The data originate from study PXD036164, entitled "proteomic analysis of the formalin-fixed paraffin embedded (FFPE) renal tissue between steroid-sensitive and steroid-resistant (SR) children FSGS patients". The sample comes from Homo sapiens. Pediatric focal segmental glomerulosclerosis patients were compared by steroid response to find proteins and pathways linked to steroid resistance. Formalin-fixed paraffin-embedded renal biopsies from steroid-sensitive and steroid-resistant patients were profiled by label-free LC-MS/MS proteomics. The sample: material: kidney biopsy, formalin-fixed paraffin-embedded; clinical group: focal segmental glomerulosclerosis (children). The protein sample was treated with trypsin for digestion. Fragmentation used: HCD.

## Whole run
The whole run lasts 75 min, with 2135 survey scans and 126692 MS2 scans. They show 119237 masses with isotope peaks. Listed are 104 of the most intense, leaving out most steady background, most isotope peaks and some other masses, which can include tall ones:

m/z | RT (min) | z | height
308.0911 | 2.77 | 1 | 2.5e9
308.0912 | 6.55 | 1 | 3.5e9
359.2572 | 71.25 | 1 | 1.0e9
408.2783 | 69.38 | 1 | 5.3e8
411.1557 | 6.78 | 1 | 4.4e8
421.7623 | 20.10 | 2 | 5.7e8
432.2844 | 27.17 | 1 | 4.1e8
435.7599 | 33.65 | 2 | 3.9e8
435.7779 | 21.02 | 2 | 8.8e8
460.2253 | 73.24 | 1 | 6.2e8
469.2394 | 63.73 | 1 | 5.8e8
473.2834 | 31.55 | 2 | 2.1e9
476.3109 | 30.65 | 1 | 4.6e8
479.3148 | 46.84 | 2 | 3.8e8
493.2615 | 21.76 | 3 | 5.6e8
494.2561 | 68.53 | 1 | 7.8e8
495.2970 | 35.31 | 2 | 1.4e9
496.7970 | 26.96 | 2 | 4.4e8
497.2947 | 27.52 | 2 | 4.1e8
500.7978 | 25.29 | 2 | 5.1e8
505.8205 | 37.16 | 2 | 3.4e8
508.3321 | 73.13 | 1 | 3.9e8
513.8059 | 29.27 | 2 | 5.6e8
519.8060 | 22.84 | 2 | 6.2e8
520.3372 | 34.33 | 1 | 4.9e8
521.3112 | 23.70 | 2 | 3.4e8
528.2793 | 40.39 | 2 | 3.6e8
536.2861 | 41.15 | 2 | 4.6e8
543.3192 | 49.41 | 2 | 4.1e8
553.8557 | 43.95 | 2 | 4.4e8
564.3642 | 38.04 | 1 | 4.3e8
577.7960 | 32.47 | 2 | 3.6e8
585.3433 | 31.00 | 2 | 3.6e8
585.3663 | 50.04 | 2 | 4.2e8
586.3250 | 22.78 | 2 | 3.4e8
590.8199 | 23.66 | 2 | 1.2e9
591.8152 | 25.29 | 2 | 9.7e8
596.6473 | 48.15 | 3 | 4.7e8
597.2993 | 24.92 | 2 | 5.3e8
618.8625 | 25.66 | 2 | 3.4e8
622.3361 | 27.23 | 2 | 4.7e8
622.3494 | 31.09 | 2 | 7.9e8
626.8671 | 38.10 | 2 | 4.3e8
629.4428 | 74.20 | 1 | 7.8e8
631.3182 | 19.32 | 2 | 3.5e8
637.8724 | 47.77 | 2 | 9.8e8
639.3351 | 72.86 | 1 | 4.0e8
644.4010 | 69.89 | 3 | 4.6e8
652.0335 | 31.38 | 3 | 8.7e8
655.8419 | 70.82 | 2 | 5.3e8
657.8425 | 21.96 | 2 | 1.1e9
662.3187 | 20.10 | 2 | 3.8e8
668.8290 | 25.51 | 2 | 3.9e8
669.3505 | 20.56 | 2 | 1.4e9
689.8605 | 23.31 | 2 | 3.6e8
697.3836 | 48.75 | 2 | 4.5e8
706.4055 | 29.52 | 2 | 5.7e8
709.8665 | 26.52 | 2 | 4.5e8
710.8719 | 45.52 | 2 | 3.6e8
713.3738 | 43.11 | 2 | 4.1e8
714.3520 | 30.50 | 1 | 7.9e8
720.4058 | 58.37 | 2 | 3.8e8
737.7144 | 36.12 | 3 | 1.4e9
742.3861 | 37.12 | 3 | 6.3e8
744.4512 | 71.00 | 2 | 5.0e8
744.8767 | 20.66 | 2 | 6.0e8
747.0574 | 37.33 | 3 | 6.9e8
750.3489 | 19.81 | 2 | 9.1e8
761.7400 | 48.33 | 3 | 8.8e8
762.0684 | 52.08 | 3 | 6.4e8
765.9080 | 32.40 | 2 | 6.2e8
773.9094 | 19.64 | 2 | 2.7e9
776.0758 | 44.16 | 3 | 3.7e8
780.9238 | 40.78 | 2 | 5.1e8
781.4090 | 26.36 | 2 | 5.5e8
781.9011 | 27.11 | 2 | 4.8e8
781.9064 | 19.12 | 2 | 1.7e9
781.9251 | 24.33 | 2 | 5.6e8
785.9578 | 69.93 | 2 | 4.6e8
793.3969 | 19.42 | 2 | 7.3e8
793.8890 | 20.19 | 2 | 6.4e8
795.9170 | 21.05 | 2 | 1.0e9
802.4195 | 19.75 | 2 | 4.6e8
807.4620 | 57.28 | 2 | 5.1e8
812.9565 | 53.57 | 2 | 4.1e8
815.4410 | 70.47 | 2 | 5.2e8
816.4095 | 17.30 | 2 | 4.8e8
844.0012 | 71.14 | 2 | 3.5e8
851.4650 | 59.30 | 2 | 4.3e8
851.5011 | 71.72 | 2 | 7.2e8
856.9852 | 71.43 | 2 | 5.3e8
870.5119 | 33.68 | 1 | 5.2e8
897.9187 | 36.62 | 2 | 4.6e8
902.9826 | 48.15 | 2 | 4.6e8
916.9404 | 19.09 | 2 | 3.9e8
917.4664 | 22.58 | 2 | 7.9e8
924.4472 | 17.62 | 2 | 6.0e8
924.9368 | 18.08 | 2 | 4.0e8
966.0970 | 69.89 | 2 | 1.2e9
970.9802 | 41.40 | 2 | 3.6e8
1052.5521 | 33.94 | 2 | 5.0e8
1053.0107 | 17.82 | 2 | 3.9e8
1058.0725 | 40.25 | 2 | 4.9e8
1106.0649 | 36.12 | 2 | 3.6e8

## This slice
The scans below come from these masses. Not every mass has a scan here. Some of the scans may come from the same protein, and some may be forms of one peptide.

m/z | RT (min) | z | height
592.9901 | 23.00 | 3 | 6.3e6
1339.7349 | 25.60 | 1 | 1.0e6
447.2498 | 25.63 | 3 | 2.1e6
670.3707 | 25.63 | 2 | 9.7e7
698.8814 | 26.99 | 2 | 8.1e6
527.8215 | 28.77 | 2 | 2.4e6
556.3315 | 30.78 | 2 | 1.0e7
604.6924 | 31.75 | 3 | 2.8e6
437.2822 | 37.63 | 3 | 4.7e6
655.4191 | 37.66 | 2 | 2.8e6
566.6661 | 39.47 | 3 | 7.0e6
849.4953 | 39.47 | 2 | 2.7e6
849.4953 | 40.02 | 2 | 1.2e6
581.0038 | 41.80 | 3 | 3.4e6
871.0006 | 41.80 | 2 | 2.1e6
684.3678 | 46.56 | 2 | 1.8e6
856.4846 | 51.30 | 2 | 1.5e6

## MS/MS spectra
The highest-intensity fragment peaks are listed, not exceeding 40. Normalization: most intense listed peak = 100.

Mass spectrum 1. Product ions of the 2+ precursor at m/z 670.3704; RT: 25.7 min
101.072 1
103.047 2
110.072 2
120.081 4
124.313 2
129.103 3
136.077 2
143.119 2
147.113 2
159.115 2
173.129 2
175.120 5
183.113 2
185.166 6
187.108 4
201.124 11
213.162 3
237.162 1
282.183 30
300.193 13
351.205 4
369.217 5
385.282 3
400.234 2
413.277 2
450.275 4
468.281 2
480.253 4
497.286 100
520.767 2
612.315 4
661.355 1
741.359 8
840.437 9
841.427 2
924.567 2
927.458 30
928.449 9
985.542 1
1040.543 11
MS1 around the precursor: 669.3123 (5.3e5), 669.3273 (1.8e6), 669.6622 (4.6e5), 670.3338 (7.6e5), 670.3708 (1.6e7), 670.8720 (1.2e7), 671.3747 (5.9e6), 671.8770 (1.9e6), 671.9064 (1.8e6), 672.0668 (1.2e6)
Labelled peaks:
- 497.286: y4
- 282.183: b3-H2O
- 927.458: y8
- 300.193: b3
- 1040.543: y9
- 201.124: b2
- 840.437: y7
- 741.359: y6
- 185.166: int VI-CO
- 175.120: y1
- 480.253: y4-NH3
- 187.108: int SV
- 612.315: y5
- 385.282: a4
- 213.162: int VI
- 173.129: a2
- 183.113: b2-H2O
- 413.277: b4
- 400.234: y3
- 159.115: int SV-CO
- 520.767: y9²⁺
- 661.355: prec-H2O²⁺
- 101.072: Imm-Q
Plausible peptides: {"LSVISVEDPPQR": 0.99}
Source protein: Electron transfer flavoprotein subunit beta (ETFB, P38117)

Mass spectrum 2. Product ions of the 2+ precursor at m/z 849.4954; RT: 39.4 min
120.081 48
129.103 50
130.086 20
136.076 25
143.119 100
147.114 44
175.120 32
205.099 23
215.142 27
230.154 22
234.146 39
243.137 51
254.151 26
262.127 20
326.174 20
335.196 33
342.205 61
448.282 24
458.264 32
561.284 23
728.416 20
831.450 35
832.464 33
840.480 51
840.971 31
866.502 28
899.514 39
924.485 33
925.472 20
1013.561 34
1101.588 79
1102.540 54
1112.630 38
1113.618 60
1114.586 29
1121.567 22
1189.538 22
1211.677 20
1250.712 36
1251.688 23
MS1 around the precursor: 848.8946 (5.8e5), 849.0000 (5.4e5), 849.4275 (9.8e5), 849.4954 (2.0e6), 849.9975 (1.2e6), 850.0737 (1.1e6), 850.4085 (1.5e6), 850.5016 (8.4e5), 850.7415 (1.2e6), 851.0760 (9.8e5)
Labelled peaks:
- 1101.588: y11
- 342.205: b3
- 840.480: prec-H2O²⁺
- 243.137: b2
- 129.103: y1-H2O
- 147.114: y1
- 234.146: y2
- 1250.712: b12
- 335.196: y3
- 840.971: prec-NH3²⁺
- 866.502: b8
- 215.142: a2
- 448.282: y4
- 728.416: y14²⁺
- 130.086: y1-NH3
Plausible peptides: {"IEVIK[Methyl]PGDLGVDLTSK": 0.85}
Source protein: Electron transfer flavoprotein subunit beta (ETFB, P38117)

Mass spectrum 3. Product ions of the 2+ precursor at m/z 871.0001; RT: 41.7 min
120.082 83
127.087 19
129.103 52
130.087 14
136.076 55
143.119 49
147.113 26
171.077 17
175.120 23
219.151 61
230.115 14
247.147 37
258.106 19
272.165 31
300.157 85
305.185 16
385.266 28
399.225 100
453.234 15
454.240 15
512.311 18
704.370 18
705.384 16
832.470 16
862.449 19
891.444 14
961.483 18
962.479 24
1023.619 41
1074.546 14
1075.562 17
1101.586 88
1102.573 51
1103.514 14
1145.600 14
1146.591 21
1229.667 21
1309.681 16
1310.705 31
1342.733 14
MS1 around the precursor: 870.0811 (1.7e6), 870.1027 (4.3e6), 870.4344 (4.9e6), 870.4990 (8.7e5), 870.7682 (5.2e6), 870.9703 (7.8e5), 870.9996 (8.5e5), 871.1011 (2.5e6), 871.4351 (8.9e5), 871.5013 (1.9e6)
Labelled peaks:
- 399.225: b3
- 1101.586: y11
- 300.157: b2
- 129.103: y1-H2O
- 143.119: a1
- 272.165: a2
- 147.113: y1
- 1229.667: y12
- 512.311: b4
- 832.470: y8
- 130.087: y1-NH3
- 1342.733: y13
Plausible peptides: {"[Carbamidomethyl]-IEVIKPGDLGVDLTSK": 0.40}
Source protein: Electron transfer flavoprotein subunit beta (ETFB, P38117), if the peptide is right

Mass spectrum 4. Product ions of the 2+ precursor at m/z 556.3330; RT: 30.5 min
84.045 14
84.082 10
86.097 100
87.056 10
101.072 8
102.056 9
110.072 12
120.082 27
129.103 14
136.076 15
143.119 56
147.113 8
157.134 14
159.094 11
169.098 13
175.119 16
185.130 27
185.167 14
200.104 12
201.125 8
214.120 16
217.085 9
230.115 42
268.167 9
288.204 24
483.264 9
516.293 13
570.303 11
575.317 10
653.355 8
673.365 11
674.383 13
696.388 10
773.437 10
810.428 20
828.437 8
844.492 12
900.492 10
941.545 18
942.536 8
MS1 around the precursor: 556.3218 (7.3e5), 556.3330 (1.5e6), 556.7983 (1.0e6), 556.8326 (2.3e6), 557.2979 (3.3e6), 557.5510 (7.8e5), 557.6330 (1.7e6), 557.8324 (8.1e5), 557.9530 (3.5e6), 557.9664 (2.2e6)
Labelled peaks:
- 86.097: Imm-L/I
- 143.119: a1
- 288.204: y2
- 941.545: y9
- 175.119: y1
- 674.383: y6
- 169.098: int PA
- 844.492: y8
- 575.317: y5
- 268.167: b2
- 201.125: int VT
Plausible peptides: {"[Carbamidomethyl]-LPAVVTADLR": 0.85}
Source protein: Electron transfer flavoprotein subunit beta (ETFB, P38117)

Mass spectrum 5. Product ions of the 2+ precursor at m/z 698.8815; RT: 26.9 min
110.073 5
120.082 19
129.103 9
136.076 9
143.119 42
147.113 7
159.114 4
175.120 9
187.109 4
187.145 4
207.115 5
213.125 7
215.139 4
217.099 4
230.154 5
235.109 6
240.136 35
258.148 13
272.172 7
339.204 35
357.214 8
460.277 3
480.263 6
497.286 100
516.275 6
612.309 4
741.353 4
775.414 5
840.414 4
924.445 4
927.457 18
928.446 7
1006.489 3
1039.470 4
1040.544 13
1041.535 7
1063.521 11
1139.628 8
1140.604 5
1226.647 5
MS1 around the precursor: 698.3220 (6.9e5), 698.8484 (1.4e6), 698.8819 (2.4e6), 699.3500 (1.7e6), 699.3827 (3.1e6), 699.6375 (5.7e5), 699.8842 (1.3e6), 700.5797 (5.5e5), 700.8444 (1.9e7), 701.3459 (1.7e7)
Against scan 1, the neutral mass is about 57.02 Da heavier. Shared peaks include that scan's y1, y4, y5, y6, y8 and y9. Shifted by that mass: scan 1's b2 to 258.148, b3 to 357.214.
Labelled peaks:
- 497.286: y4
- 143.119: a1
- 240.136: b2-H2O
- 339.204: b3-H2O
- 927.457: y8
- 1040.544: y9
- 258.148: b2
- 175.120: y1
- 1139.628: y10
- 357.214: b3
- 480.263: y4-NH3
- 230.154: a2
- 1226.647: y11
- 840.414: y7
- 612.309: y5
- 159.114: int SV-CO
- 741.353: y6
- 187.109: int SV
Plausible peptides: {"[Carbamidomethyl]-LSVISVEDPPQR": 0.85}
Source protein: Electron transfer flavoprotein subunit beta (ETFB, P38117)

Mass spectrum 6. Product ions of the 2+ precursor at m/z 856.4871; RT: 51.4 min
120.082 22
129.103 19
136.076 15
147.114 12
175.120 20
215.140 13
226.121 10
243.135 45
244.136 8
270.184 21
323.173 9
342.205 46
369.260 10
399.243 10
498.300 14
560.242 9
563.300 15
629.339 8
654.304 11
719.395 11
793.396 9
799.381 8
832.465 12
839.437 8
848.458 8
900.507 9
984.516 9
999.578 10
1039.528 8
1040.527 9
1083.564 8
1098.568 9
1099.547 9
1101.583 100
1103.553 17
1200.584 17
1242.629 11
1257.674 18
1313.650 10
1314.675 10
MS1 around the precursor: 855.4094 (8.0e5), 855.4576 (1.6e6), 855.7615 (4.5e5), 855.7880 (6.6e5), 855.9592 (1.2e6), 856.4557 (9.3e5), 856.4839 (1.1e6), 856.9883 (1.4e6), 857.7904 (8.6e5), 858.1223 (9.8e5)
Against scan 2, this peptide measures about 13.98 Da heavier. Shared peaks include that scan's b2, b3, y1 and y11.
Labelled peaks:
- 1101.583: y11
- 342.205: b3
- 243.135: b2
- 270.184: int IK[Formyl]
- 129.103: y1-H2O
- 1257.674: y12
- 563.300: y5
- 215.140: a2
- 147.114: y1
- 719.395: y7
- 1083.564: y11-H2O
- 629.339: y12²⁺
Plausible peptides: {"IEVIK[Formyl]PGDLGVDLTSK": 0.90}
Source protein: Electron transfer flavoprotein subunit beta (ETFB, P38117)

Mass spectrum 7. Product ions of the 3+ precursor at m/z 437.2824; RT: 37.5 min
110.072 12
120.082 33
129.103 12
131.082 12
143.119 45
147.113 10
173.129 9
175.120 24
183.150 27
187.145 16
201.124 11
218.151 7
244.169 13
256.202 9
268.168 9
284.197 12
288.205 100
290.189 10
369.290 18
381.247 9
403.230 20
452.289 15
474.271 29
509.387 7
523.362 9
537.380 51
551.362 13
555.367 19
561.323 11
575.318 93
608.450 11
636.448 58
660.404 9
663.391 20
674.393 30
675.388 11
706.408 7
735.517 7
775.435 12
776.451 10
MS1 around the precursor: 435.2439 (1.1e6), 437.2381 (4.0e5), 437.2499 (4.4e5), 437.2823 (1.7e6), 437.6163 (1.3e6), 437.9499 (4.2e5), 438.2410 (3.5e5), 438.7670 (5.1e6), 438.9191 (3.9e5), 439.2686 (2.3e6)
Relative to scan 4, this peptide measures about 198.17 Da heavier. Recurring here: that scan's y1, y2, y5 and y6.
Labelled peaks:
- 288.205: y2
- 575.318: y5
- 636.448: b6
- 537.380: b5
- 674.393: y6
- 474.271: y4
- 175.120: y1
- 403.230: y3
- 369.290: b3
- 608.450: a6
- 201.124: int VT
- 173.129: int VT-CO
- 256.202: b2
- 268.168: int PAV
- 735.517: b7
- 509.387: a5
Plausible peptides: {"LK[Methyl]LPAVVTADLR": 0.85}
Source protein: Electron transfer flavoprotein subunit beta (ETFB, P38117)

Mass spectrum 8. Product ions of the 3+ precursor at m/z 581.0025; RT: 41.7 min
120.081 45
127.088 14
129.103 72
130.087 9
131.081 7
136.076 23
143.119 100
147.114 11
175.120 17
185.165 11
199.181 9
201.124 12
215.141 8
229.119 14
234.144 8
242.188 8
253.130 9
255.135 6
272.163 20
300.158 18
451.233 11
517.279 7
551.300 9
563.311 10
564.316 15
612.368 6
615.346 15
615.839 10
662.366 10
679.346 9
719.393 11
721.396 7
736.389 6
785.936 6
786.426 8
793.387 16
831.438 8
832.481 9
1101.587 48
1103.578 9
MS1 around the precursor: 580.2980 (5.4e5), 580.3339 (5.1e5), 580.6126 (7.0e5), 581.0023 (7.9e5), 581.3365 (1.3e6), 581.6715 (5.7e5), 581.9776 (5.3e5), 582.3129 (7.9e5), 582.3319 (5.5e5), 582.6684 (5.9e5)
Relative to scan 6, the neutral mass is about 29.03 Da heavier. Shared peaks include scan 6's y1, y5, y7 and y11.
Labelled peaks:
- 143.119: a1
- 129.103: y1-H2O
- 1101.587: y11
- 272.163: a2
- 300.158: b2
- 615.346: y12²⁺
- 229.119: int EV
- 201.124: int EV-CO
- 147.114: y1
- 719.393: y7
- 563.311: y5
- 662.366: y6
- 832.481: y8
- 130.087: y1-NH3
- 551.300: y11²⁺
- 234.144: y2
- 215.141: int LT
- 242.188: int IK
- 785.936: y15²⁺
Plausible peptides: {"[Carbamidomethyl]-IEVIKPGDLGVDLTSK": 0.85}
Source protein: Electron transfer flavoprotein subunit beta (ETFB, P38117)

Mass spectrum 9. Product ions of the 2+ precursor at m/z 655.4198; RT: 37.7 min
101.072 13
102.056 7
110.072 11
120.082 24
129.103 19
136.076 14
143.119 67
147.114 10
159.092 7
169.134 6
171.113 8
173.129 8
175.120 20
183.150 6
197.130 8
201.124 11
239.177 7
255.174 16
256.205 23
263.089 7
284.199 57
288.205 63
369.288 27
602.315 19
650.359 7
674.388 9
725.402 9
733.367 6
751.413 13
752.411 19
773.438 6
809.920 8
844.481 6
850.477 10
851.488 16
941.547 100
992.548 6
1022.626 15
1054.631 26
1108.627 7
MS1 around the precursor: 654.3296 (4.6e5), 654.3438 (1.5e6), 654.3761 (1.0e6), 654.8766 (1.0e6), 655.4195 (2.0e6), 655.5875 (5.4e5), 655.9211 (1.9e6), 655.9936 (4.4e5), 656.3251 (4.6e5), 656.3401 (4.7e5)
Same neutral mass as scan 7, at another charge and at about the same time. The peaks in common include that scan's b2, b3, y1, y2 and y6.
Labelled peaks:
- 941.547: y9
- 143.119: int AV-CO
- 288.205: y2
- 369.288: b3
- 1054.631: y10
- 256.205: b2
- 175.120: y1
- 1022.626: b10
- 201.124: int VT
- 674.388: y6
- 171.113: int AV
- 173.129: int VT-CO
- 239.177: b2-NH3
Plausible peptides: {"LK[Methyl]LPAVVTADLR": 0.90}
Source protein: Electron transfer flavoprotein subunit beta (ETFB, P38117)

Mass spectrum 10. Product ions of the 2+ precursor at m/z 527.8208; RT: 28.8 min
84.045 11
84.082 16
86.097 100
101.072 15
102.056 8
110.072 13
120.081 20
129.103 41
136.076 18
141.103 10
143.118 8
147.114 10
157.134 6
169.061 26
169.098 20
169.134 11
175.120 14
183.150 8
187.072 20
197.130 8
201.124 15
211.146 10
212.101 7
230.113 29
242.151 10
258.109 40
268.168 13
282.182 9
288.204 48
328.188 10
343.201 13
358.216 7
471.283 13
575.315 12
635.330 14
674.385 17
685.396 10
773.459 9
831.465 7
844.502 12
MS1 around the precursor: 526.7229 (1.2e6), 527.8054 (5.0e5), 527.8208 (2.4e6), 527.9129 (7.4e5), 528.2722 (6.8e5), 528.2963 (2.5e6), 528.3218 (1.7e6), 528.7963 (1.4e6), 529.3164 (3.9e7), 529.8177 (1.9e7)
Compared with scan 4, this peptide measures about 57.02 Da lighter. The peaks in common include that scan's y1, y2, y5, y6 and y8. Moved by the same mass: that scan's b2 to 211.146.
Labelled peaks:
- 86.097: Imm-L/I
- 288.204: y2
- 674.385: y6
- 175.120: y1
- 268.168: int PAV
- 471.283: y9²⁺
- 575.315: y5
- 844.502: y8
- 211.146: b2
- 773.459: y7
- 282.182: b3
- 183.150: a2
Plausible peptides: {"LPAVVTADLR": 0.99}
Source protein: Electron transfer flavoprotein subunit beta (ETFB, P38117)

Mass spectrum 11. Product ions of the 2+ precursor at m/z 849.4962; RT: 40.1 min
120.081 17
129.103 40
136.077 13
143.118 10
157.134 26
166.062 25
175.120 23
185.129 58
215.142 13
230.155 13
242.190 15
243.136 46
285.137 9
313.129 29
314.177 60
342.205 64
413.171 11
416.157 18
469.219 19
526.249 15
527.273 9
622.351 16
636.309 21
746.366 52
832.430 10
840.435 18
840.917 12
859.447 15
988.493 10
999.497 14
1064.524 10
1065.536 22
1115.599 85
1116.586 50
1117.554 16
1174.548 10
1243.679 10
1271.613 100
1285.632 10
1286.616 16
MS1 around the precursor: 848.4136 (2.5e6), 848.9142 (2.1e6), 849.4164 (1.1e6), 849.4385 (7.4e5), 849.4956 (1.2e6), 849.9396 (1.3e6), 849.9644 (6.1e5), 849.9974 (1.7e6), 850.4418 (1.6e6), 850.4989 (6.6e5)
Labelled peaks: -
Plausible peptides: no reliable match

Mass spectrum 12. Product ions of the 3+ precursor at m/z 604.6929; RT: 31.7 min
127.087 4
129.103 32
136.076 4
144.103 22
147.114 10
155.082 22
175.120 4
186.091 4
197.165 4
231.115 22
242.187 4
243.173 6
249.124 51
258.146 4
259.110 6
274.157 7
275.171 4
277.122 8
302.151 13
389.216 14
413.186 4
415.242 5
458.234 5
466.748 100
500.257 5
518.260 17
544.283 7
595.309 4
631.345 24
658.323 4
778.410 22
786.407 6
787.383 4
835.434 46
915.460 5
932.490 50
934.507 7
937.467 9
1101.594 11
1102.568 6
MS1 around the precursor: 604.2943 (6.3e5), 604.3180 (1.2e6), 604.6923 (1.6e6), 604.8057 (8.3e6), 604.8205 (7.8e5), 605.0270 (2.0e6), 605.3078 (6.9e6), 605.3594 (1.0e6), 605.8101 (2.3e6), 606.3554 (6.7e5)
Labelled peaks:
- 129.103: y1-H2O
- 1101.594: y11
- 147.114: y1
- 242.187: b2
Plausible peptides: {"KIEVIKPGDLGVDLTSK": 0.60}
Source protein: Electron transfer flavoprotein subunit beta (ETFB, P38117), if the peptide is right
Probably mixed in: EFPGFLENQK (2+), giving y2 275.171, y3 389.216, y4 518.260, y5 631.345, y6 778.410, y7 835.434, y8 932.490

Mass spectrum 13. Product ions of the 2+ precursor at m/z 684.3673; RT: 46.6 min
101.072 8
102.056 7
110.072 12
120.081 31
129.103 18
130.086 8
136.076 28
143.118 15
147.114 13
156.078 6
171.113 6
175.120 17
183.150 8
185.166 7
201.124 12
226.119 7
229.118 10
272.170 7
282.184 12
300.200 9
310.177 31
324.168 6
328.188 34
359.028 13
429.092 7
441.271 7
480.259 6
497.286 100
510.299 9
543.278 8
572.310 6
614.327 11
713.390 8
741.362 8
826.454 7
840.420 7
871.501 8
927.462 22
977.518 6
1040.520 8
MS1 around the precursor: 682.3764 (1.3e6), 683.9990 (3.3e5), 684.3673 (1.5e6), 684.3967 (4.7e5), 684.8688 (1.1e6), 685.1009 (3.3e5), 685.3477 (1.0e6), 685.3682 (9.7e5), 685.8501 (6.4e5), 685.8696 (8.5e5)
Against scan 1, this peptide measures about 27.99 Da heavier. The peaks in common include scan 1's y1, y4, y6, y7, y8 and y9. Shifted by that mass: scan 1's b2 to 229.118, b3 to 328.188, b4 to 441.271.
Labelled peaks:
- 497.286: y4
- 328.188: b3
- 310.177: b3-H2O
- 927.462: y8
- 175.120: y1
- 201.124: a2
- 229.118: b2
- 510.299: b5-H2O
- 1040.520: y9
- 741.362: y6
- 101.072: Imm-Q
- 441.271: b4
- 102.056: Imm-E
- 840.420: y7
- 226.119: int PQ
- 480.259: y4-NH3
Plausible peptides: {"[Formyl]-LSVISVEDPPQR": 0.85}
Source protein: Electron transfer flavoprotein subunit beta (ETFB, P38117)

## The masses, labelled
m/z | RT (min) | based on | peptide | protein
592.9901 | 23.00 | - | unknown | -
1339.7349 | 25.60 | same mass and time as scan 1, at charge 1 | LSVISVEDPPQR | ETFB
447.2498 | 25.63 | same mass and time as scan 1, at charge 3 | LSVISVEDPPQR | ETFB
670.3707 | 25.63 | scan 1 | LSVISVEDPPQR | ETFB
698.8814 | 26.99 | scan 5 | [Carbamidomethyl]-LSVISVEDPPQR | ETFB
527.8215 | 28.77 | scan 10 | LPAVVTADLR | ETFB
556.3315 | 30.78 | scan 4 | [Carbamidomethyl]-LPAVVTADLR | ETFB
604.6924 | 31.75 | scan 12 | KIEVIKPGDLGVDLTSK (uncertain) | ETFB, if the peptide is right
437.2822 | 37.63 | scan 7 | LK[Methyl]LPAVVTADLR | ETFB
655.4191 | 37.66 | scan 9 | LK[Methyl]LPAVVTADLR | ETFB
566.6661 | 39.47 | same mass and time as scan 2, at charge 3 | IEVIK[Methyl]PGDLGVDLTSK | ETFB
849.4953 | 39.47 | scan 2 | IEVIK[Methyl]PGDLGVDLTSK | ETFB
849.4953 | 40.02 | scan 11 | unknown | -
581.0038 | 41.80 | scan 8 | [Carbamidomethyl]-IEVIKPGDLGVDLTSK | ETFB
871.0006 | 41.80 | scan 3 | [Carbamidomethyl]-IEVIKPGDLGVDLTSK (only a guess) | ETFB, if the peptide is right
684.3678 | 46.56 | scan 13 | [Formyl]-LSVISVEDPPQR | ETFB
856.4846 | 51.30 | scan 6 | IEVIK[Formyl]PGDLGVDLTSK | ETFB

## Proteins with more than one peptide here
- Scans 1, 2, 4, 5, 6, 7, 8, 9, 10 and 13: 4 peptides of Electron transfer flavoprotein subunit beta (ETFB, P38117). These scans cover residues 175-186 and 206-233 of its 255 residues. Scans 3 and 12 may belong here too.